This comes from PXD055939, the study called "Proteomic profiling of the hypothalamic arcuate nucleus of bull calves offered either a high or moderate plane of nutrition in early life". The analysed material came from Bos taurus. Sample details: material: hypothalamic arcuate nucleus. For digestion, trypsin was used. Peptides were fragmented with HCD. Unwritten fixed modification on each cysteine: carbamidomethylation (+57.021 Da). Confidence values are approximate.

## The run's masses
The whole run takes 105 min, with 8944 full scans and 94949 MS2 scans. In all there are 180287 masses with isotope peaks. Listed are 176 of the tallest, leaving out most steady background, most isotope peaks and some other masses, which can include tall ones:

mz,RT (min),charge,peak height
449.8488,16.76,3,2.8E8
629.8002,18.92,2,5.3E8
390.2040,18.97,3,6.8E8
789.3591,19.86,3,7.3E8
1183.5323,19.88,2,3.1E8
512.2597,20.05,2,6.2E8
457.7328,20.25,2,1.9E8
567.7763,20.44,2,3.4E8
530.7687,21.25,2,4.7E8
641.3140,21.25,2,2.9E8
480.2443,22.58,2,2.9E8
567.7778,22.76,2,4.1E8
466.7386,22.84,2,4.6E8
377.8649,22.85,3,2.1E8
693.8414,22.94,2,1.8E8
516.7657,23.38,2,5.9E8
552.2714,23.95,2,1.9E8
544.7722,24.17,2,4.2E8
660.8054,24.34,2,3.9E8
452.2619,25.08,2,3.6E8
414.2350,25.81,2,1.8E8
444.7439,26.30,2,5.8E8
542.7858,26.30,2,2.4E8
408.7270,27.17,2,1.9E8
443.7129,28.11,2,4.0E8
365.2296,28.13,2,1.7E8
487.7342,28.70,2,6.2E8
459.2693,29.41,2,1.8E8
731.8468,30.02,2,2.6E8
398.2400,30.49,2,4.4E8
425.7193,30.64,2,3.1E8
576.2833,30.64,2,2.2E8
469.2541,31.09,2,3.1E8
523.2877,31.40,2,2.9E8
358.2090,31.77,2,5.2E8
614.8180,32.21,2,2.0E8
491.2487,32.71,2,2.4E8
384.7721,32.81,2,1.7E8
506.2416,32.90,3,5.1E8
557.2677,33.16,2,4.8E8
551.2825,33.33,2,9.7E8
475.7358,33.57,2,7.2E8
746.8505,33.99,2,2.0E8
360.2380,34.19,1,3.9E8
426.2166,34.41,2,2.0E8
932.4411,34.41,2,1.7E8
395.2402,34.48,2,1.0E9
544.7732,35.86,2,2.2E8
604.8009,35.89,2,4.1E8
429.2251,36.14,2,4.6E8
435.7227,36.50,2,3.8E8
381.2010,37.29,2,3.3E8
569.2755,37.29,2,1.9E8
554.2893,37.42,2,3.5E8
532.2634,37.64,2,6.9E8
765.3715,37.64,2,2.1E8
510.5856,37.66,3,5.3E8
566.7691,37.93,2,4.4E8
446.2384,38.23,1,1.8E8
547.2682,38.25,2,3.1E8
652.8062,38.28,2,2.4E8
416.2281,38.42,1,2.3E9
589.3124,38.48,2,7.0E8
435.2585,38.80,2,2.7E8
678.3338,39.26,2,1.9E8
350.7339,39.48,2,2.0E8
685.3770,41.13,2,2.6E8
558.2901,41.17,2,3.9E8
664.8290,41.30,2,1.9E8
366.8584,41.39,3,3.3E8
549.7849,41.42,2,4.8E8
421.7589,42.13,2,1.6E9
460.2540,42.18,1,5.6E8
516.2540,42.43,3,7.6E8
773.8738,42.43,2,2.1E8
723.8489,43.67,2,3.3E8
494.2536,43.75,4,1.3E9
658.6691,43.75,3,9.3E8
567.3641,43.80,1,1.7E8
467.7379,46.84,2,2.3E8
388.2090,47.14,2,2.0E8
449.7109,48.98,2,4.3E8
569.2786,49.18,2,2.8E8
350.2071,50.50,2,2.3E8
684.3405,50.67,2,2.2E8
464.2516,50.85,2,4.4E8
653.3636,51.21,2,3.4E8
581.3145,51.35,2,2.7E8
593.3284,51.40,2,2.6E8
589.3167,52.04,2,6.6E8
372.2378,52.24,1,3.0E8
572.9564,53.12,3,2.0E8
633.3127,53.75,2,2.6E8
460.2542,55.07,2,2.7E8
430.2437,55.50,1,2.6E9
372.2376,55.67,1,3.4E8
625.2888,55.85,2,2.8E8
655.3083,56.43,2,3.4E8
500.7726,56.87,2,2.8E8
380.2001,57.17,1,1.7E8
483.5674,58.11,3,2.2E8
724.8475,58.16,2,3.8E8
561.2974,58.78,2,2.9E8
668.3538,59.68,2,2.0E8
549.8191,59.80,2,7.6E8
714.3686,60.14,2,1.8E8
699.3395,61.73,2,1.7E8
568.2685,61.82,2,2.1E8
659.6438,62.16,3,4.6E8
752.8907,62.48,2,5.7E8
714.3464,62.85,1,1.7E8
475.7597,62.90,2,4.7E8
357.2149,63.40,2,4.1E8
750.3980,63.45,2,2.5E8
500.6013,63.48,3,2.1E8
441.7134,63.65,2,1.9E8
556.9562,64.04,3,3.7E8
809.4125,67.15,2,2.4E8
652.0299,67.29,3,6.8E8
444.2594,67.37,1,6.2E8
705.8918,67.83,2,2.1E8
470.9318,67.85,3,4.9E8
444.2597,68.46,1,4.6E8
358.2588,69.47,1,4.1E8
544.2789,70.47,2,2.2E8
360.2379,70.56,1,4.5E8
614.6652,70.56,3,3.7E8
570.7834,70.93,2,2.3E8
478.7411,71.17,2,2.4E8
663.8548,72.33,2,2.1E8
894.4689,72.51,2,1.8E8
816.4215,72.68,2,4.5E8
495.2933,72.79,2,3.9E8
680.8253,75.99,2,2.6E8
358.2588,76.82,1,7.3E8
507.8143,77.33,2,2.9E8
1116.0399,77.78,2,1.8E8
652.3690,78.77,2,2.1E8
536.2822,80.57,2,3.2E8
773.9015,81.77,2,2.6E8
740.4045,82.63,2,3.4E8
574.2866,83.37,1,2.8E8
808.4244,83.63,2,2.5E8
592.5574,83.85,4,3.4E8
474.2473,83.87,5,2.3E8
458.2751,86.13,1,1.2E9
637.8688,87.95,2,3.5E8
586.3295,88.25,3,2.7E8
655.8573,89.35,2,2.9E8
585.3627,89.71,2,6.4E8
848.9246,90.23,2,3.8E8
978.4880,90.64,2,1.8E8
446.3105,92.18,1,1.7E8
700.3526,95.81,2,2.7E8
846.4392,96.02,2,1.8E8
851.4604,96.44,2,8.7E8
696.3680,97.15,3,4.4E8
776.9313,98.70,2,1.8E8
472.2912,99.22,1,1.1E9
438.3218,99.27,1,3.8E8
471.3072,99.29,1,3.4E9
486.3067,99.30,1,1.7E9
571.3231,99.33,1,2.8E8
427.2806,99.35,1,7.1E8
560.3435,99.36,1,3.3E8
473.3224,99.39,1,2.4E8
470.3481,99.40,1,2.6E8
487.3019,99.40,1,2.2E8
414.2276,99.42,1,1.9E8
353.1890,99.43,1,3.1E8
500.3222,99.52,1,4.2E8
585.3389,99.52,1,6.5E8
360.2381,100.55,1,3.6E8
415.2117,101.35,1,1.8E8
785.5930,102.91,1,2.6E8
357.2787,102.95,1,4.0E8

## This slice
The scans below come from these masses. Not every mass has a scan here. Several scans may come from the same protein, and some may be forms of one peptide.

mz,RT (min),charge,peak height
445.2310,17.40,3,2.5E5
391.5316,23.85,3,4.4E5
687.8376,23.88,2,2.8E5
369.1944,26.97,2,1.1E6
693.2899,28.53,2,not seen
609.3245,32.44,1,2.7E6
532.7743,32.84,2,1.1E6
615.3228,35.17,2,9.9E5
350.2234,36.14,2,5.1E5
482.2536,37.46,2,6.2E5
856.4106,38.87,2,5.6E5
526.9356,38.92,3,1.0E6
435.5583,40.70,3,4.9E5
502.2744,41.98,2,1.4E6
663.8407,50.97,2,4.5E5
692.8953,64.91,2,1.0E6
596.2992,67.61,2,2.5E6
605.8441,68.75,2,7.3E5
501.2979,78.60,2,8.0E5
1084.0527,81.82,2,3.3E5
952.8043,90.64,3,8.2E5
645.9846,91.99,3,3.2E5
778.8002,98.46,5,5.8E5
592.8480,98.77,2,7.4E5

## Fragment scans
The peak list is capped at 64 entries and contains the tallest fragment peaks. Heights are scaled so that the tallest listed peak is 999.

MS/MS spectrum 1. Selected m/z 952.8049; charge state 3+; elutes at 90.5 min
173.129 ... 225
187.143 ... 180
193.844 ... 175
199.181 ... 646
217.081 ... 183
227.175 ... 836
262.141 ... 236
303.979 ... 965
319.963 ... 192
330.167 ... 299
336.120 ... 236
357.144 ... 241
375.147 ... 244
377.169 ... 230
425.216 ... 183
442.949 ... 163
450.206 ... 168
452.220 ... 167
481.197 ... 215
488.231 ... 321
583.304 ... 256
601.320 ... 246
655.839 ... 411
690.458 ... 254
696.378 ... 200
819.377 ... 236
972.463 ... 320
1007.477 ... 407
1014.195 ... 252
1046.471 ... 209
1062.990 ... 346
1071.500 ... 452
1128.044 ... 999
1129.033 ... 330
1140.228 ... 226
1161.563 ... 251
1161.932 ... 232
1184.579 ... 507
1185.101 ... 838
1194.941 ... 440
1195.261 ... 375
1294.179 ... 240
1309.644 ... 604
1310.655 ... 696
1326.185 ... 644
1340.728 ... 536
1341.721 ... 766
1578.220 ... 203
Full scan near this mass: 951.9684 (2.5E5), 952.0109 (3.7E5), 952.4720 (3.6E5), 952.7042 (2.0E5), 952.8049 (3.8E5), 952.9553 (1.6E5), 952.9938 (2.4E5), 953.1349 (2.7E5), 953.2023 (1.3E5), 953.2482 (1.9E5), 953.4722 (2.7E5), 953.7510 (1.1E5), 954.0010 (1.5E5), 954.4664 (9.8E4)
Assignments:
262.141  y2 +DK
377.169  y3 +D
819.377  y7
1007.477  y18(2+)
1071.500  y19(2+) +Q
1128.044  y20(2+) +L
1184.579  y21(2+) +L
375.147  b4
488.231  b5 +I
601.320  b6 +L
1062.990  y19-17(2+)
357.144  b4-18
583.304  b6-18
330.167  int. SEI
Sequence: GTSEILLQAETLAQEHDSLSQQVDDK picked at isotope +1
Confidence: 90%
Lower-ranked matches: nothing close
Source protein: Dystonin (DST, A0AAA9SCC2)

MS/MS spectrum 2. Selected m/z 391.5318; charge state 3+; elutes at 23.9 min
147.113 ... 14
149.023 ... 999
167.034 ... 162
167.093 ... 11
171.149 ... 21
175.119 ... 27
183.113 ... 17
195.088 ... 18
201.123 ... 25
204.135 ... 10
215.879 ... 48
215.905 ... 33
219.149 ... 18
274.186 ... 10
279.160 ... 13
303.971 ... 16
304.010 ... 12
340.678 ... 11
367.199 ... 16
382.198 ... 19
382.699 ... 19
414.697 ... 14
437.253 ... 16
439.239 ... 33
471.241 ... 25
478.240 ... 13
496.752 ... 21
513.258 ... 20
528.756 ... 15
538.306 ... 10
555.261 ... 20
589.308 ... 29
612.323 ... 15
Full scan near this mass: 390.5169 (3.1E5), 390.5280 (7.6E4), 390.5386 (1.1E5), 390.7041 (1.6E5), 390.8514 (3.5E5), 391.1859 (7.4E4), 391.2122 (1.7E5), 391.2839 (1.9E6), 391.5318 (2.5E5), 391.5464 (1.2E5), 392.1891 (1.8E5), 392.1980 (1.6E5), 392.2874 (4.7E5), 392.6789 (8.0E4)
Assignments:
175.119  y1 +R
513.258  y4 +NSH
612.323  y5 +V
528.756  y9-17(2+)
219.149  a2
Sequence: VFANEVNSHR
Confidence: 90%
Lower-ranked matches: nothing close
Source protein: Dystonin (DST, A0AAA9SCC2)

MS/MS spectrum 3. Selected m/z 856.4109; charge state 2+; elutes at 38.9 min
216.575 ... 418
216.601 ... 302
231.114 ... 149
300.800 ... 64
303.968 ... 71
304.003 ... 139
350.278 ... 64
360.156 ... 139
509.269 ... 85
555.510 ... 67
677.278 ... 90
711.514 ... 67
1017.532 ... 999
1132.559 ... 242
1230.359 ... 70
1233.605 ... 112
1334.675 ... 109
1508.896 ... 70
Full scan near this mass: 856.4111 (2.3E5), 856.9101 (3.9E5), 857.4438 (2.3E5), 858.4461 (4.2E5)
Assignments:
1017.532  y10
509.269  y10(2+)
1132.559  y11 +D
1233.605  y12 +T
231.114  b2-18
360.156  b3-18
677.278  b6-18
Sequence: FTETTDPSTASSLQAR
Confidence: 90%
Lower-ranked matches: nothing close
Source protein: Dystonin (DST, A0AAA9SCC2)

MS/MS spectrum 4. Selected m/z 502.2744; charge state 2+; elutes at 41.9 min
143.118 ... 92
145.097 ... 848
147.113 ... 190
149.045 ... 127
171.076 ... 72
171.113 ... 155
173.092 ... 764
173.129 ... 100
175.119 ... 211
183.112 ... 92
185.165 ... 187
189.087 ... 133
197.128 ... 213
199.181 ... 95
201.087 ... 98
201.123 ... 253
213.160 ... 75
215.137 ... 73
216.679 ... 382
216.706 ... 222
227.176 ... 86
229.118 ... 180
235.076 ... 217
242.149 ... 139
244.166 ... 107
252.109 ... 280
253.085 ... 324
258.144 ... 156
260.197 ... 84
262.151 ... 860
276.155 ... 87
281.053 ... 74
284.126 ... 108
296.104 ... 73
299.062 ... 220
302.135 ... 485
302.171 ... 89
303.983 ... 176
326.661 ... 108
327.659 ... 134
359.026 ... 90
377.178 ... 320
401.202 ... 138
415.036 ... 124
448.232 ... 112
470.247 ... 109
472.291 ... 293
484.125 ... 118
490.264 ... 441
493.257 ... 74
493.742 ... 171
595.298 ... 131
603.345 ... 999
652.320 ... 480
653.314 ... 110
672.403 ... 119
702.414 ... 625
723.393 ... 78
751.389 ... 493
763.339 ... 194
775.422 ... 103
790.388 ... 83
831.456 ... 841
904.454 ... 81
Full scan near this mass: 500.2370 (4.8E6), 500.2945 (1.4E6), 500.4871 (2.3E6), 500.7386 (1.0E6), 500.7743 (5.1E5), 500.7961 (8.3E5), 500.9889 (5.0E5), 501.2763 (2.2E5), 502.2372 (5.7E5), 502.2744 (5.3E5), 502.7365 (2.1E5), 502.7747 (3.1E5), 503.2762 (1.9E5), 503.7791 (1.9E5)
Assignments:
175.119  y1 +R
262.151  y2 +S
377.178  y3 +D
490.264  y4 +L
603.345  y5 +L
702.414  y6 +V
831.456  y7 +E
173.092  b2 +TA
302.135  b3 +E
401.202  b4 +V
284.126  b3-18
145.097  a2
185.165  int. VL-28
199.181  int. LL-28
201.087  int. AE
201.123  int. EV-28
213.160  int. VL
227.176  int. LL
229.118  int. EV
Sequence: TAEVLLDSR
Confidence: 99%
Lower-ranked matches: nothing close
Source protein: Dystonin (DST, A0AAA9SCC2)

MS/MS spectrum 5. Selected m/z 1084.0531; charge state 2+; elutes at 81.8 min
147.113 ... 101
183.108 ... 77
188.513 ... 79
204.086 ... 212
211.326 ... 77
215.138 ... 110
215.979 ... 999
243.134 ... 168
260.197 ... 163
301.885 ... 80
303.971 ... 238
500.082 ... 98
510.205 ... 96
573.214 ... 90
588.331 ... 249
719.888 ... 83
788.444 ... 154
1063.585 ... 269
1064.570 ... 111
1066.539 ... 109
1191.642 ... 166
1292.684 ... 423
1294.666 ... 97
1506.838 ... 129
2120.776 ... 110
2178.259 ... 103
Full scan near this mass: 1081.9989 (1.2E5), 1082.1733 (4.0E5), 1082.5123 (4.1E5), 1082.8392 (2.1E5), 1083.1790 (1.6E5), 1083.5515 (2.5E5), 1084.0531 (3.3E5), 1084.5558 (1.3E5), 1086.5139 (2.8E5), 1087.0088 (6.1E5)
Assignments:
147.113  y1 +K
260.197  y2 +L
588.331  y5 +EAQ
788.444  y7 +TV
1063.585  y9 +FQ
1191.642  y10 +Q
1292.684  y11 +T
1506.838  y13 +TL
243.134  b2 +LE
215.138  a2
Sequence: LEESSNTLTQFQTVEAQLK picked at isotope +1
Confidence: 99%
Lower-ranked matches: nothing close
Source protein: Dystonin (DST, A0AAA9SCC2)

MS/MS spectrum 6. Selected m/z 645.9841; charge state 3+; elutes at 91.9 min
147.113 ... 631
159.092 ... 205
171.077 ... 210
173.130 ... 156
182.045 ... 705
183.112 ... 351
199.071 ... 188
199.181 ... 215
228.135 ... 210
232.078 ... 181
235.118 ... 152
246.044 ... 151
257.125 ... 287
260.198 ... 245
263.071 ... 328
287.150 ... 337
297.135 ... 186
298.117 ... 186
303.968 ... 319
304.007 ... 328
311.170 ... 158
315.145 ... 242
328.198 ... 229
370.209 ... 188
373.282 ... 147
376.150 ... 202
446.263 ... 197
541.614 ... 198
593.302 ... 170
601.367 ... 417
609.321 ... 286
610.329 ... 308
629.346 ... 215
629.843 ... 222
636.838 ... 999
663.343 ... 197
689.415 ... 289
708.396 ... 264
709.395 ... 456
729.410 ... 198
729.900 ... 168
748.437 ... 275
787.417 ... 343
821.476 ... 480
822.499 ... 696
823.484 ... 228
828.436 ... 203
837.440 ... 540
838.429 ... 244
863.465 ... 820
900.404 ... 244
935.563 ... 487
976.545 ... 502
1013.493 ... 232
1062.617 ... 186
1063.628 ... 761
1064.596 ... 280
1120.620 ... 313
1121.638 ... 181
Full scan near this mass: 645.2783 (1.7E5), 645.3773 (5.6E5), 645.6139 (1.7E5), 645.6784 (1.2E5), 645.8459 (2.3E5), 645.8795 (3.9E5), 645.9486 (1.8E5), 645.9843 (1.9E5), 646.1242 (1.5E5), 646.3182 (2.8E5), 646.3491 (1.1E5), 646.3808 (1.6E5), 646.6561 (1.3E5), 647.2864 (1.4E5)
Assignments:
147.113  y1 +K
260.198  y2 +L
373.282  y3 +L
1120.620  y10
629.346  y11(2+) +H
729.410  y13(2+) +IS
837.440  y15(2+) +TD
263.071  b2 +DM(ox)
828.436  y15-18(2+)
199.071  b2-64
629.843  y11(2+) 13C
Sequence: DM(ox)TDISHGYEDLGLLLK
Confidence: 90%
Lower-ranked matches: nothing close
Source protein: Dystonin (DST, A0AAA9SCC2)
Probably mixed in: GAVGALLVYDIAK, charge 2, m/z 645.38; its peaks: b3 228.135, y4 446.263, y6 708.396, y7 821.476, y10 1062.617

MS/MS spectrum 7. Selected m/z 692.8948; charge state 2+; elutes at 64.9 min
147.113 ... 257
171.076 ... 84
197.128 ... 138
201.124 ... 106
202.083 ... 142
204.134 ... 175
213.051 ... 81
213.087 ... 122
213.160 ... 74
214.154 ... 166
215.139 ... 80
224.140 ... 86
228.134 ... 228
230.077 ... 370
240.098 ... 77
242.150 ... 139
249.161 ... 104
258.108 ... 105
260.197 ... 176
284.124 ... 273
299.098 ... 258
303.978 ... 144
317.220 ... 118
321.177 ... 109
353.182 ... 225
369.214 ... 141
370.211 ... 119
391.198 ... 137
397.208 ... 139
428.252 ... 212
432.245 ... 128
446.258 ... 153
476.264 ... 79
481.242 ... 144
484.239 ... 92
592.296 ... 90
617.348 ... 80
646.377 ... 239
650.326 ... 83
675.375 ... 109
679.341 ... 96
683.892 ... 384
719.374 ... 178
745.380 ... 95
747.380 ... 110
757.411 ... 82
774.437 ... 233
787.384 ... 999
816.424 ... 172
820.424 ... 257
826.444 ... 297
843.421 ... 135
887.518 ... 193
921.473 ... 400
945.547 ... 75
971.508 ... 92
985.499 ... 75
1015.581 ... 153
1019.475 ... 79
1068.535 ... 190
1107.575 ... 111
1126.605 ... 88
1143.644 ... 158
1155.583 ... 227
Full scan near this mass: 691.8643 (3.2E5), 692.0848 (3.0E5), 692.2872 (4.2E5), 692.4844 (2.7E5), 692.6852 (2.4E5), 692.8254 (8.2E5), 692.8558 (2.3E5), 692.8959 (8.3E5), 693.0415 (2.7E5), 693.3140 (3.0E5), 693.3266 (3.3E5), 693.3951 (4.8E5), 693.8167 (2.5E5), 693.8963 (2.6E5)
Assignments:
147.113  y1 +K
260.197  y2 +I
432.245  y4 +GD
646.377  y6 +TL
774.437  y7 +Q
887.518  y8 +L
1015.581  y9 +Q
1143.644  y10 +Q
242.150  b2 +QL
370.211  b3 +Q
757.411  y7-17
1126.605  y10-17
224.140  b2-18
353.182  b3-17
481.242  b4-17
1107.575  b10-18
214.154  a2
683.892  precursor-18(2+)
Sequence: QLQQLQTLGDIK
Confidence: 99%
Lower-ranked matches: nothing close
Source protein: Dystonin (DST, A0AAA9SCC2)
Probably mixed in: NDSFTTCIELGK, charge 2, m/z 692.83; its peaks: y2 204.134, b2 230.077, y3 317.220, y4 446.258, y6 719.374, y7 820.424, y8 921.473, y9 1068.535

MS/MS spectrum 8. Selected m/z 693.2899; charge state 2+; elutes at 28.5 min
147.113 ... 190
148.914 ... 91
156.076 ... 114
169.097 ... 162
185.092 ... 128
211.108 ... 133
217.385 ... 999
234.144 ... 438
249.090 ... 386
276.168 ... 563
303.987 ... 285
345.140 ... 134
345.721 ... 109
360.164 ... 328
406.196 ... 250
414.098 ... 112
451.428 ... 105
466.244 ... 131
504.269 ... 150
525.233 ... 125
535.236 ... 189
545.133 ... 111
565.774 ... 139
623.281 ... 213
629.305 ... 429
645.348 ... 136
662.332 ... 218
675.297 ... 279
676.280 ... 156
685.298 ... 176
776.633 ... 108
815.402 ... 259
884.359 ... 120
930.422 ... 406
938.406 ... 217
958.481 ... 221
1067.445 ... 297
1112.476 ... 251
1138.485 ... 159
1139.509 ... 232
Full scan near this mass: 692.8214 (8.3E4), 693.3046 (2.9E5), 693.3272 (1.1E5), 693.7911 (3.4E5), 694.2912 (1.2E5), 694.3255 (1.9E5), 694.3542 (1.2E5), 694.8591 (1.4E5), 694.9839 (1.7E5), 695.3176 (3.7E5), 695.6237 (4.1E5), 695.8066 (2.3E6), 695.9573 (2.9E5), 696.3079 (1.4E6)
Assignments: no ion series assigned
Sequence: unknown

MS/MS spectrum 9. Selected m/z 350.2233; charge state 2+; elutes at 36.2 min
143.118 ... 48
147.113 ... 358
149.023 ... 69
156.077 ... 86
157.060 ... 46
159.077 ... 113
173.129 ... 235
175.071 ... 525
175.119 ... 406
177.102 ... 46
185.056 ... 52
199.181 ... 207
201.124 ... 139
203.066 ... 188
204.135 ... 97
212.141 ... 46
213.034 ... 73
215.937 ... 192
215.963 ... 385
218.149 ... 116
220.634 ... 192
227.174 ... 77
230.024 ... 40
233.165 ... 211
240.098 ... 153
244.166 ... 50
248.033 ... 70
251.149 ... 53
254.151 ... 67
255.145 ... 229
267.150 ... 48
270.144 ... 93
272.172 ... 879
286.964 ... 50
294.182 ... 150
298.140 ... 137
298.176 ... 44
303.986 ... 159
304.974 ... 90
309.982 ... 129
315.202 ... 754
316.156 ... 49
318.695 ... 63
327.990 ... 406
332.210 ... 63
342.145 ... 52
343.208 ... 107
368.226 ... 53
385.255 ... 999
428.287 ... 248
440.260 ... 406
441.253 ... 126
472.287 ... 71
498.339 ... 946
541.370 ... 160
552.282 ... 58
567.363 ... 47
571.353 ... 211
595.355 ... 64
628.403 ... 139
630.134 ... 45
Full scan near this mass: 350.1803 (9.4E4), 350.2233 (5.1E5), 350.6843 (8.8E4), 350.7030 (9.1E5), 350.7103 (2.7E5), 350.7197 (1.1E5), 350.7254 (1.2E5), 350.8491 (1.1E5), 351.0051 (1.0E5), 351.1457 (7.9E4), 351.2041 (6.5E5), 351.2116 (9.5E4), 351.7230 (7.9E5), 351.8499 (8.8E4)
Assignments:
147.113  y1 +K
218.149  y2 +A
315.202  y3 +P
428.287  y4 +L
541.370  y5 +L
628.403  y6 +S
159.077  b2 +AS
201.124  y2-17
298.176  y3-17
254.151  b3-18
244.166  a3
Sequence: ASLLPAK
Confidence: 99%
Lower-ranked matches: nothing close
Source protein: Dystonin (DST, A0AAA9SCC2)

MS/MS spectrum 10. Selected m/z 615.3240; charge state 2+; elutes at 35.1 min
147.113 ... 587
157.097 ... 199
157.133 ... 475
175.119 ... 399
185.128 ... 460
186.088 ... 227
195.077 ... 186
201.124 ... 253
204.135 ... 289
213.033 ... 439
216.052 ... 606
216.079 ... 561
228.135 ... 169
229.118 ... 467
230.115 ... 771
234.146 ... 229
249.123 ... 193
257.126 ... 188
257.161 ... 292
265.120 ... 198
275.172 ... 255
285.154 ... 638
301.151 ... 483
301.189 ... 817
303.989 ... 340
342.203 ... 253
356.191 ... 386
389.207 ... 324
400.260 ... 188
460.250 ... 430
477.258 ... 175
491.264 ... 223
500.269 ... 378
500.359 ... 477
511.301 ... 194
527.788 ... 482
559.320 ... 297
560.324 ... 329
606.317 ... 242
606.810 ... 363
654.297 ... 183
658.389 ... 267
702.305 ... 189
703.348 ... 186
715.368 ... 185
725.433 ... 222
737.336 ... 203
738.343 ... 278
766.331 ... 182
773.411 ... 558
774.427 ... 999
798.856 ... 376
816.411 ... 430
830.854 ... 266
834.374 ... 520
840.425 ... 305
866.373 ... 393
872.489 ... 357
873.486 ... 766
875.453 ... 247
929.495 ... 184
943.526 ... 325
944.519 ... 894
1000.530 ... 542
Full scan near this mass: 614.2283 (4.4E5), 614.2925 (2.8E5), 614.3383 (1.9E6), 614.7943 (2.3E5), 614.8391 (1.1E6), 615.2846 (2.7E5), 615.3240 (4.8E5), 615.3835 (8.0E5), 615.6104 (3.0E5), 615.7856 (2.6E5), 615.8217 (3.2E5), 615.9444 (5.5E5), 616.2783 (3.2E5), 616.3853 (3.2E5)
Assignments:
147.113  y1 +K
204.135  y2 +G
301.189  y3 +P
400.260  y4 +V
816.411  y8
929.495  y9 +L
1000.530  y10 +A
230.115  b2 +TQ
301.151  b3 +A
715.368  b7
285.154  y6-17(2+)
606.317  precursor-18(2+)
606.810  precursor-17(2+)
Sequence: TQALTEADVPGK
Confidence: 99%
Lower-ranked matches: nothing close
Source protein: Dystonin (DST, A0AAA9SCC2)

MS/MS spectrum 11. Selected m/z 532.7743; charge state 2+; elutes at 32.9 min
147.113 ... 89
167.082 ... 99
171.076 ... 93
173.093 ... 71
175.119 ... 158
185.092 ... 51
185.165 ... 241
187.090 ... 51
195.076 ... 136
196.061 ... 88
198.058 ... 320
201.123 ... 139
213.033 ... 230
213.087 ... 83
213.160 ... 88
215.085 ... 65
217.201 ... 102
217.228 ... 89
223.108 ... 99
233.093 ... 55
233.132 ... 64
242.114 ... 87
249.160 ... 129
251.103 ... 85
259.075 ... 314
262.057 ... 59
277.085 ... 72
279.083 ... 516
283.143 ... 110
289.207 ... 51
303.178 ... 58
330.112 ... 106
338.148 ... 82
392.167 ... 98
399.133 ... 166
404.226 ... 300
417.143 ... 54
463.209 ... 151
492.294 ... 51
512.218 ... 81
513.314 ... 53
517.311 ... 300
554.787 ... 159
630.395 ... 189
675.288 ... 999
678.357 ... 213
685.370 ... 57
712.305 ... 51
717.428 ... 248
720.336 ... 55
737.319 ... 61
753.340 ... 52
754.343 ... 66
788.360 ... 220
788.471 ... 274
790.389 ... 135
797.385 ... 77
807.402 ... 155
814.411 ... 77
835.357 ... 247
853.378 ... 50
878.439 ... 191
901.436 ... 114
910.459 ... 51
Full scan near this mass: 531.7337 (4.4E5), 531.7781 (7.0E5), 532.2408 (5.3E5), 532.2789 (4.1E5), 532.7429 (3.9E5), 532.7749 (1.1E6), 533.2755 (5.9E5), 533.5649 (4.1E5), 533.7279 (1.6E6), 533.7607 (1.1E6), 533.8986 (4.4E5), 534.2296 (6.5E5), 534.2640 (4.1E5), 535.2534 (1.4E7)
Assignments:
175.119  y1 +R
303.178  y2 +Q
404.226  y3 +T
517.311  y4 +I
630.395  y5 +L
717.428  y6 +S
788.471  y7 +A
277.085  b2 +EM(ox)
213.087  b2-64
259.075  b2-18
330.112  b3-18
417.143  b4-18
Sequence: EM(ox)ASLITQR
Confidence: 99%
Lower-ranked matches: nothing close
Source protein: Pre-rRNA-processing protein TSR2 homolog (TSR2, Q3T090)

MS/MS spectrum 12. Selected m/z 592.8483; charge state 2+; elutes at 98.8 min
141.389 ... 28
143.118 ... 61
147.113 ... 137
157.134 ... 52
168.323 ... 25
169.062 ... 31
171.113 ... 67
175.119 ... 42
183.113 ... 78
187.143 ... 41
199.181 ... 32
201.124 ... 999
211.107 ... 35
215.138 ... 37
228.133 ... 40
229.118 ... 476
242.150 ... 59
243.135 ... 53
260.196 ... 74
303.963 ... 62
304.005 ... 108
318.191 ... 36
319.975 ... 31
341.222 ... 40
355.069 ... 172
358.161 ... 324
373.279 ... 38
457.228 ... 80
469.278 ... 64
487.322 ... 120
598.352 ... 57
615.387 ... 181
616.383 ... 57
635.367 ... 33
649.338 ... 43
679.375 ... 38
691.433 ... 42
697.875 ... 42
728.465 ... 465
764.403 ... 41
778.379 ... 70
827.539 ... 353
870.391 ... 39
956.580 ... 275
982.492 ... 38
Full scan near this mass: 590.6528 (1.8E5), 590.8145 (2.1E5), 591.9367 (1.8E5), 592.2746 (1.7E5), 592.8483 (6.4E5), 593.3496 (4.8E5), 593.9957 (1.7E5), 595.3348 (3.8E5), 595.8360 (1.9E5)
Assignments:
147.113  y1 +K
260.196  y2 +L
373.279  y3 +L
487.322  y4 +N
615.387  y5 +Q
728.465  y6 +L
827.539  y7 +V
956.580  y8 +E
229.118  b2 +DL
358.161  b3 +E
457.228  b4 +V
598.352  y5-17
211.107  b2-18
201.124  a2
215.138  int. LE-28
228.133  int. NL
242.150  int. LQ
243.135  int. LE
469.278  int. LQNL
Sequence: DLEVLQNLLK
Confidence: 99%
Lower-ranked matches: nothing close
Source protein: Dystonin (DST, A0AAA9SCC2)

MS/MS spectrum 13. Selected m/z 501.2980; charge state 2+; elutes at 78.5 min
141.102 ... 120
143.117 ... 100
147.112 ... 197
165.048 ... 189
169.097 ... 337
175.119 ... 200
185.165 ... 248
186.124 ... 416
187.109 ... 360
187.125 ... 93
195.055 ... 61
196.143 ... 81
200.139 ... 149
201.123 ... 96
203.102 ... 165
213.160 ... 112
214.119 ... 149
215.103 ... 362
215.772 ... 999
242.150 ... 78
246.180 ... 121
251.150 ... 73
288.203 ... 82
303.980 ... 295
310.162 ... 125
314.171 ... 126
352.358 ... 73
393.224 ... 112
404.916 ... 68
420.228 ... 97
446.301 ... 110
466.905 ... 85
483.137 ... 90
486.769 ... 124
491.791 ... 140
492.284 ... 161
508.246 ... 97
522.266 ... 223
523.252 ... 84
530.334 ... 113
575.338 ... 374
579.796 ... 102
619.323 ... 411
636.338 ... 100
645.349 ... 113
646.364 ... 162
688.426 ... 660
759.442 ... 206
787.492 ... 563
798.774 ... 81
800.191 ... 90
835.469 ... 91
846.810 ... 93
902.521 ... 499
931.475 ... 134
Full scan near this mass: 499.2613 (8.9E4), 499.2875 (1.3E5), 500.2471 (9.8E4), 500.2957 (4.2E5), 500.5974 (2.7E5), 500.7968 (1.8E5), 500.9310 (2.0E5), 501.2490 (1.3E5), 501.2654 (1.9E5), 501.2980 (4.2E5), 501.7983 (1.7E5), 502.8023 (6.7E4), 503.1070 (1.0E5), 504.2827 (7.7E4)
Assignments:
147.112  y1 +K
246.180  y2 +V
446.301  y4 +SL
575.338  y5 +E
688.426  y6 +L
787.492  y7 +V
902.521  y8 +D
215.103  b2 +VD
314.171  b3 +V
187.109  a2
492.284  precursor-18(2+)
Sequence: VDVLESLVK
Confidence: 99%
Lower-ranked matches: nothing close
Source protein: Dystonin (DST, A0AAA9SCC2)

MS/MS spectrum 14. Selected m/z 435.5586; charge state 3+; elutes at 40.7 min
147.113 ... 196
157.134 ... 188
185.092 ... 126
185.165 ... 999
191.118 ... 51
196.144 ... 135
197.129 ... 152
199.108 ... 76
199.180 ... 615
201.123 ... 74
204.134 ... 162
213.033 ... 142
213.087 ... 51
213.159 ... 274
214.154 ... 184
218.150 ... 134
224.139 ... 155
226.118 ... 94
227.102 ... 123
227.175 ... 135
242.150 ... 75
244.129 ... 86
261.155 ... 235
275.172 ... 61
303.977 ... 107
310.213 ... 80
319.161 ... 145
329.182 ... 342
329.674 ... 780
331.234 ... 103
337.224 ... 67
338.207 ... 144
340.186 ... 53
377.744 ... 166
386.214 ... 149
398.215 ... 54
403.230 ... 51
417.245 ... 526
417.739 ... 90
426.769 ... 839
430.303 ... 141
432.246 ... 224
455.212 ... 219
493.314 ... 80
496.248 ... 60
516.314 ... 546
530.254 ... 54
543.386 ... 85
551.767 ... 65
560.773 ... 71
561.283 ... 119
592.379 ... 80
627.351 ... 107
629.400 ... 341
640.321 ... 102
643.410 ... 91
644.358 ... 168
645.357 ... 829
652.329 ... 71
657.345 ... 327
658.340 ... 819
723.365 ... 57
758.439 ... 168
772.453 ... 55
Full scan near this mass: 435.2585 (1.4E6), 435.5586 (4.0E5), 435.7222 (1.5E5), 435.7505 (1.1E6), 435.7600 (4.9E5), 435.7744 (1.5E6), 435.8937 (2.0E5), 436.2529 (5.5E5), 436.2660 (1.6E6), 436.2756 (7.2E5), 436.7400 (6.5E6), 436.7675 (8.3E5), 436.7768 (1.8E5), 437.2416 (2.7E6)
Assignments:
147.113  y1 +K
261.155  y2 +N
398.215  y3 +H
496.248  y8(2+)
560.773  y9(2+) +E
244.129  y2-17
551.767  y9-18(2+)
157.134  a2
Sequence: ALEDDILHHNK
Confidence: 90%
Lower-ranked matches: nothing close
Source protein: Dystonin (DST, A0AAA9SCC2)

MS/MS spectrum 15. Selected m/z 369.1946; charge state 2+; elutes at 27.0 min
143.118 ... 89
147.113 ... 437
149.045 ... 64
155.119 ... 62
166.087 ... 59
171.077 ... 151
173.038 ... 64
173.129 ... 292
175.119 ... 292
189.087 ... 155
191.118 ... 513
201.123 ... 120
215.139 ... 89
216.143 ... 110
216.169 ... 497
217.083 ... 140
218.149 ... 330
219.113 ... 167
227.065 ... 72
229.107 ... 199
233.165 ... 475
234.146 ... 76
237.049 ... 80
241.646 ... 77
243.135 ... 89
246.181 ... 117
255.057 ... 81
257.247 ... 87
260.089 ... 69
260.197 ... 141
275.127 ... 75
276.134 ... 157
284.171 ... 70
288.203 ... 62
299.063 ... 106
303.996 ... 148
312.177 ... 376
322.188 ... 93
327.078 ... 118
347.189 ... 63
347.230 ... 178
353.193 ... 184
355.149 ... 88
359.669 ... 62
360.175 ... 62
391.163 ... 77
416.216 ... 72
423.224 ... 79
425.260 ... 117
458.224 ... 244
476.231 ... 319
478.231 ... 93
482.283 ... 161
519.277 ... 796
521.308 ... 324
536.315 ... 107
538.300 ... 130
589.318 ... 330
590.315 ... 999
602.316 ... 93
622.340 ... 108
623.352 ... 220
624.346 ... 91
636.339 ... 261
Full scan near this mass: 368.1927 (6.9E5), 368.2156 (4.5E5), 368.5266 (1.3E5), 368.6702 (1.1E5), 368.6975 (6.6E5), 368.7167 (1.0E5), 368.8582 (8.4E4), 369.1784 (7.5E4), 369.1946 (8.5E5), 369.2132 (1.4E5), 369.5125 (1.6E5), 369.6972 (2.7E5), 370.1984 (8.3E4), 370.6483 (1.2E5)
Assignments:
147.113  y1 +K
260.197  y2 +L
347.230  y3 +S
519.277  y5 +GD
590.315  y6 +A
219.113  b2 +FA
276.134  b3 +G
391.163  b4 +D
191.118  a2
260.089  int. GDS
Sequence: FAGDSLK
Confidence: 99%
Lower-ranked matches: nothing close
Source protein: Dystonin (DST, A0AAA9SCC2)

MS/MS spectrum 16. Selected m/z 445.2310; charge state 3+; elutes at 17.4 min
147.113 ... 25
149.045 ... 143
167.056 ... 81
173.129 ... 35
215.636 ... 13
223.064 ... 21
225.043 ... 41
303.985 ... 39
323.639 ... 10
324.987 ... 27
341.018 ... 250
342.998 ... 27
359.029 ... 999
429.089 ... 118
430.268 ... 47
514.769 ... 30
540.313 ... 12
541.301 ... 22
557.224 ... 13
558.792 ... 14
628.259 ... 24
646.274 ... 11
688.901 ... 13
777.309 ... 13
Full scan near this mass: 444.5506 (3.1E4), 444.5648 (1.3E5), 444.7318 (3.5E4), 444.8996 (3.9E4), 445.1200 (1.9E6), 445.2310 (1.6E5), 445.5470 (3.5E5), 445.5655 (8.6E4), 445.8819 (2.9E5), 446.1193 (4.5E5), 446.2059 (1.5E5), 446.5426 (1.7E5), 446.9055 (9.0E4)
Assignments:
147.113  y1 +K
430.268  y4 +SPV
215.636  y4(2+)
Sequence: AM(ox)VDSQQKSPVK
Confidence: 60%
Lower-ranked matches: nothing close
Source protein: Dystonin (DST, A0AAA9SCC2), if the peptide is right

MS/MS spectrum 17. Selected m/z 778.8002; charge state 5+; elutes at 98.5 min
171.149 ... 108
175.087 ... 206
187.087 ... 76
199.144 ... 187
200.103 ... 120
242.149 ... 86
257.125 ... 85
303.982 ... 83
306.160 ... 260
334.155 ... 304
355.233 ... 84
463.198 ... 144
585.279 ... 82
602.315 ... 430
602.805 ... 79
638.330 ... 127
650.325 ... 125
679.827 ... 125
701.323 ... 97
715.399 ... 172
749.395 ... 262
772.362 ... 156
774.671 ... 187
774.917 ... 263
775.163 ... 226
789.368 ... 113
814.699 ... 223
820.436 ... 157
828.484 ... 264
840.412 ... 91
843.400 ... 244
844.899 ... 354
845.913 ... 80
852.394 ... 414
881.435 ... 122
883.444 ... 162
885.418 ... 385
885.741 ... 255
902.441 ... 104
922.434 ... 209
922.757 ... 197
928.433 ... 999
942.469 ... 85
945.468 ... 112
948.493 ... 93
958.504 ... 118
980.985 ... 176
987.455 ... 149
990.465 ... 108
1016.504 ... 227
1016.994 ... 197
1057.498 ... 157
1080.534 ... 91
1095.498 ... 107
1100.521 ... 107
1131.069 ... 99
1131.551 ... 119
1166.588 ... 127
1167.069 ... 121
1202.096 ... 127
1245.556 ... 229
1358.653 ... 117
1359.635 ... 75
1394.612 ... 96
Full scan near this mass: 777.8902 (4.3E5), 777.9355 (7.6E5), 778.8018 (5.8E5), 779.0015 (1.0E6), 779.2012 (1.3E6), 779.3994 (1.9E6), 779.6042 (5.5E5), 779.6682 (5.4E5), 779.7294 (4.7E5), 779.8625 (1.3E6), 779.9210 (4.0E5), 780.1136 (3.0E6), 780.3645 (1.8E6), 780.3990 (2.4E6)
Assignments:
789.368  y13(2+)
845.913  y14(2+) +L
881.435  y15(2+) +A
945.468  y16(2+) +Q
980.985  y17(2+) +A
1016.504  y18(2+) +A
1080.534  y19(2+) +Q
1131.069  y20(2+) +T
1166.588  y21(2+) +A
1202.096  y22(2+) +A
200.103  b2 +AQ
650.325  b6
749.395  b7 +V
820.436  b8 +A
948.493  b9 +Q
602.805  b11(2+) +QQ
638.330  b12(2+) +A
Sequence: AQHAELVAQQQAVLAATQAAQALLETQGHHLCPEEK
Confidence: 90%
Lower-ranked matches: nothing close
Source protein: Dystonin (DST, A0AAA9SCC2)
Probably mixed in: VVIGMDVAASEFYR, charge 2, m/z 778.89; its peaks: b2 199.144, y6 772.362, y7 843.400, y8 942.469, y9 1057.498, y11 1245.556, y12 1358.653

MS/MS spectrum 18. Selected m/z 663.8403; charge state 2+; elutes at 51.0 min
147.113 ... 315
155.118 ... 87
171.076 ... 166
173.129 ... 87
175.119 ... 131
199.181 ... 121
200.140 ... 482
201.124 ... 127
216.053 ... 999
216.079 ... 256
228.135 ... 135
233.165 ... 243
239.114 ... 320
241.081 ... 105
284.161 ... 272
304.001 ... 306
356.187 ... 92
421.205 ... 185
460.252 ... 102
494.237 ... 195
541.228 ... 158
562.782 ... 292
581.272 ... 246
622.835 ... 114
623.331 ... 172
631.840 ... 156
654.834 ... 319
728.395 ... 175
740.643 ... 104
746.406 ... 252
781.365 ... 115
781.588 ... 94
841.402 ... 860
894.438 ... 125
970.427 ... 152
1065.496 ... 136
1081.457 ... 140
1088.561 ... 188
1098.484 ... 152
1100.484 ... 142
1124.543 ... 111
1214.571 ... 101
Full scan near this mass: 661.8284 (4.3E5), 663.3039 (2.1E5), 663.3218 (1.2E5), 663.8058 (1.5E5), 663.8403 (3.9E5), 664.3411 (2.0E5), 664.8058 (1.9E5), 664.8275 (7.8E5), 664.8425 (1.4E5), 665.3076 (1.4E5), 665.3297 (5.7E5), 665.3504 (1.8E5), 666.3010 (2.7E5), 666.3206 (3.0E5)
Assignments: no ion series assigned
Sequence: none found

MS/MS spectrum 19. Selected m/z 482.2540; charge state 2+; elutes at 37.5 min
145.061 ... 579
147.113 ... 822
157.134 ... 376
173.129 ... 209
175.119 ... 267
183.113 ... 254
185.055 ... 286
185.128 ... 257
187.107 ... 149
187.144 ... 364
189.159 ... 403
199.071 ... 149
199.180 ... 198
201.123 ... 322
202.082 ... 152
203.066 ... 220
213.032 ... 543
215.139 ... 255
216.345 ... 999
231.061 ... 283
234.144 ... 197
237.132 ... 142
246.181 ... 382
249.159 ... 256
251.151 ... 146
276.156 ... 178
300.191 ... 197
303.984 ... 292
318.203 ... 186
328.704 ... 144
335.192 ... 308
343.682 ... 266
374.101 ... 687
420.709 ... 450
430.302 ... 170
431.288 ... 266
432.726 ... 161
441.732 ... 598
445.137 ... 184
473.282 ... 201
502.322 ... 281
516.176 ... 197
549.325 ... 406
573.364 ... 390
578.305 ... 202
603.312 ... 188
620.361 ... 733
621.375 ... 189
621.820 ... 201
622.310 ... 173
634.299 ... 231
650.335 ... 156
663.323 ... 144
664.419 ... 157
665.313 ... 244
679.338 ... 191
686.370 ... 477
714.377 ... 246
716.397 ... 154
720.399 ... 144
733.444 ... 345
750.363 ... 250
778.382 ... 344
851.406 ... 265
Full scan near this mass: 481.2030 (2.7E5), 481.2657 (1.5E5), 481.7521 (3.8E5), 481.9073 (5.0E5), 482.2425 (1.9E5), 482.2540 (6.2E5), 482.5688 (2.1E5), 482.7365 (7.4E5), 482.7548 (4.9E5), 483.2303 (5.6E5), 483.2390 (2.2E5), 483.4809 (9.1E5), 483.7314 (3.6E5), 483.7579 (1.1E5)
Assignments:
147.113  y1 +K
234.144  y2 +S
335.192  y3 +T
549.325  y5 +TI
620.361  y6 +A
733.444  y7 +L
231.061  b2 +DD
203.066  a2
Sequence: DDLATITSK
Confidence: 99%
Lower-ranked matches: nothing close
Source protein: Dystonin (DST, A0AAA9SCC2)

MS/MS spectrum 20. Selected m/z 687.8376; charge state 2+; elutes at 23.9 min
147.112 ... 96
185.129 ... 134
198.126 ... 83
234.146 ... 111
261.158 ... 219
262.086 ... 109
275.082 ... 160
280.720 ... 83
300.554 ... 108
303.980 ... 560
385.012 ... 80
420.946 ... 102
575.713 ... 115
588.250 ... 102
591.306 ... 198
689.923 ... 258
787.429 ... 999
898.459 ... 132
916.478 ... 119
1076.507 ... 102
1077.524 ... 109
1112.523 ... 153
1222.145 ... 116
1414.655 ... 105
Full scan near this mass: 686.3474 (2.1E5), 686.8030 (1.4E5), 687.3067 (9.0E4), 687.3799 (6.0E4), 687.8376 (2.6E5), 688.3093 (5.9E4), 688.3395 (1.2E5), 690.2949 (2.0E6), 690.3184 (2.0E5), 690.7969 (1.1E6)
Assignments:
147.112  y1 +K
234.146  y2 +S
591.306  y6
787.429  y8 +PV
916.478  y9 +E
1076.507  y10 +C
185.129  b2 +LA
588.250  b5 +NCE
898.459  y9-18
275.082  int. NC
Sequence: LANCEPVGTQASK
Confidence: 99%
Lower-ranked matches: nothing close
Source protein: Dystonin (DST, A0AAA9SCC2)

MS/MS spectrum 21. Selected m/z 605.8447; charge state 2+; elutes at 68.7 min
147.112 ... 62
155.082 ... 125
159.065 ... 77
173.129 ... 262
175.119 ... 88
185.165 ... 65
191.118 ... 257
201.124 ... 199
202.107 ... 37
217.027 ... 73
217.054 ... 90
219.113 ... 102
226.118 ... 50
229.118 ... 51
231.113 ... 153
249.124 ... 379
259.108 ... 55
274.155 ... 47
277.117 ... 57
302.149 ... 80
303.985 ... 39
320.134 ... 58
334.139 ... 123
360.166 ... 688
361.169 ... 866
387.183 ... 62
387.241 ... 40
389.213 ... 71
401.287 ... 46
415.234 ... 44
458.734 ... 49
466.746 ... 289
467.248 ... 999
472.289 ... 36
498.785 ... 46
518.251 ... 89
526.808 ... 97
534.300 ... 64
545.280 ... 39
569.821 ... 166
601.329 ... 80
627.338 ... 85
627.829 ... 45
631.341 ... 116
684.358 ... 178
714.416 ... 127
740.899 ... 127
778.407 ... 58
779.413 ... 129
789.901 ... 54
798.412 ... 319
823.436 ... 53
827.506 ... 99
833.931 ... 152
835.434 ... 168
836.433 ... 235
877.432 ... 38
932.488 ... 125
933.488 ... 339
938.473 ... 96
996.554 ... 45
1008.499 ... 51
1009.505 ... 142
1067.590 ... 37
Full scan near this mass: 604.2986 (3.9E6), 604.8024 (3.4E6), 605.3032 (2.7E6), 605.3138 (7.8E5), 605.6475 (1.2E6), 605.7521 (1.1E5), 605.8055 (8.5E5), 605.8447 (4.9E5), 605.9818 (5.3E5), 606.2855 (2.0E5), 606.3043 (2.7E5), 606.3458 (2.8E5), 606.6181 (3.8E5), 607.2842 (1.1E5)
Assignments:
175.119  y1 +R
472.289  y4 +LSP
601.329  y5 +E
714.416  y6 +L
827.506  y7 +L
526.808  y9(2+) +PQ
Sequence: TGPQLLELSPR
Confidence: 90%
Lower-ranked matches: nothing close
Source protein: Dystonin (DST, A0AAA9SCC2)
Probably mixed in: EFPGFLENQK, charge 2, m/z 604.80; its peaks: y1 147.112, b2 277.117, y3 389.213, y5 631.341, y6 778.407, y7 835.434, y8 932.488

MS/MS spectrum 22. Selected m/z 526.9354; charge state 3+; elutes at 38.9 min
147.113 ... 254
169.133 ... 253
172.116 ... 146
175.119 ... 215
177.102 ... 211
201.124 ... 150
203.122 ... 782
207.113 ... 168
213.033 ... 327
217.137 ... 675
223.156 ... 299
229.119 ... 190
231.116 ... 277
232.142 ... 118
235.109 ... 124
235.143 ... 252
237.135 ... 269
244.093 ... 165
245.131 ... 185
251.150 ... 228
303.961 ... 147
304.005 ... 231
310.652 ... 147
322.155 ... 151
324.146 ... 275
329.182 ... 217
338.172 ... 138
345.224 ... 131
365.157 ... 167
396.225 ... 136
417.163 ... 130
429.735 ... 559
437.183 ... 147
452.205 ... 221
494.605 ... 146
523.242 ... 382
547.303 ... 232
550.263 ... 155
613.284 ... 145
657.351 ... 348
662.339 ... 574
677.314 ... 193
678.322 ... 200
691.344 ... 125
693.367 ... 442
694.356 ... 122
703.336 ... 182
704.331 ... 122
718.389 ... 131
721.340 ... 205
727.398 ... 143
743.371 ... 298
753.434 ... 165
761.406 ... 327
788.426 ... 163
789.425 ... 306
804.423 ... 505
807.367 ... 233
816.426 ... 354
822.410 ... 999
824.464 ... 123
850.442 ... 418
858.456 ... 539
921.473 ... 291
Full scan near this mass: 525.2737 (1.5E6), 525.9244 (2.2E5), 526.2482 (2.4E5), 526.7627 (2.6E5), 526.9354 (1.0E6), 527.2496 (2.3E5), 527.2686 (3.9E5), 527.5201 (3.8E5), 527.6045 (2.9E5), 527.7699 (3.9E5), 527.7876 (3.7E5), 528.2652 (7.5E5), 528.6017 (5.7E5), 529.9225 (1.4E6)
Assignments:
147.113  y1 +K
547.303  y5
662.339  y6 +D
761.406  y7 +V
858.456  y8 +P
429.735  y8(2+)
324.146  b2 +WH
452.205  b3 +Q
523.242  b4 +A
310.652  b5(2+) +P
721.340  b6 +T
703.336  b6-18
417.163  int. DTEA
613.284  int. PVDTEA
Sequence: WHQAPTPVDTEAVK
Confidence: 99%
Lower-ranked matches: nothing close
Source protein: Dystonin (DST, A0AAA9SCC2)
Probably mixed in: MLEQLDM(ox)R, charge 2, m/z 526.25; its peaks: y1 175.119, b2 245.131, y2 322.155, y3 437.183, y4 550.263, y5 678.322, y6 807.367

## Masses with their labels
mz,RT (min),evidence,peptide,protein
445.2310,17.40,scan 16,AM(ox)VDSQQKSPVK (uncertain),"DST, if the peptide is right"
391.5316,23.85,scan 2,VFANEVNSHR,DST
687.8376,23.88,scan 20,LANCEPVGTQASK,DST
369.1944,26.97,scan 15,FAGDSLK,DST
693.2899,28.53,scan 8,not assigned,-
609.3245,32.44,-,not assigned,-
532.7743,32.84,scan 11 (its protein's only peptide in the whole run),EM(ox)ASLITQR,TSR2 (rests on one peptide)
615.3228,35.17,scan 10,TQALTEADVPGK,DST
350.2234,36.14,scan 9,ASLLPAK,DST
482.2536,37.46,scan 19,DDLATITSK,DST
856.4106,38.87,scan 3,FTETTDPSTASSLQAR,DST
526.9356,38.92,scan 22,WHQAPTPVDTEAVK,DST
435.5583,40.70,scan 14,ALEDDILHHNK,DST
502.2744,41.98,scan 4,TAEVLLDSR,DST
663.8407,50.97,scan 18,not assigned,-
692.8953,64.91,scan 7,QLQQLQTLGDIK,DST
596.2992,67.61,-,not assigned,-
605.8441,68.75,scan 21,TGPQLLELSPR,DST
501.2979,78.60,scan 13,VDVLESLVK,DST
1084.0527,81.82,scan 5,LEESSNTLTQFQTVEAQLK picked at isotope +1,DST
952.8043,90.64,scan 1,GTSEILLQAETLAQEHDSLSQQVDDK picked at isotope +1,DST
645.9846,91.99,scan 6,DM(ox)TDISHGYEDLGLLLK,DST
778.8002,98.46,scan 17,AQHAELVAQQQAVLAATQAAQALLETQGHHLCPEEK,DST
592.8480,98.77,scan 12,DLEVLQNLLK,DST

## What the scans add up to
- Scans 1, 2, 3, 4, 5, 6, 7, 9, 10, 12, 13, 14, 15, 17, 19, 20, 21 and 22: 18 peptides of Dystonin (DST, A0AAA9SCC2). These scans cover residues 1217-1225, 1516-1522, 1631-1642, 3931-3966, 4191-4206, 4306-4321, 4368-4379, 4401-4410, 4568-4584, 4621-4634, 4702-4720, 4961-4969, 5219-5244, 5606-5618, 5628-5638, 6082-6092 and 6722-6731 of its 7665 residues. Scan 16 may belong here too.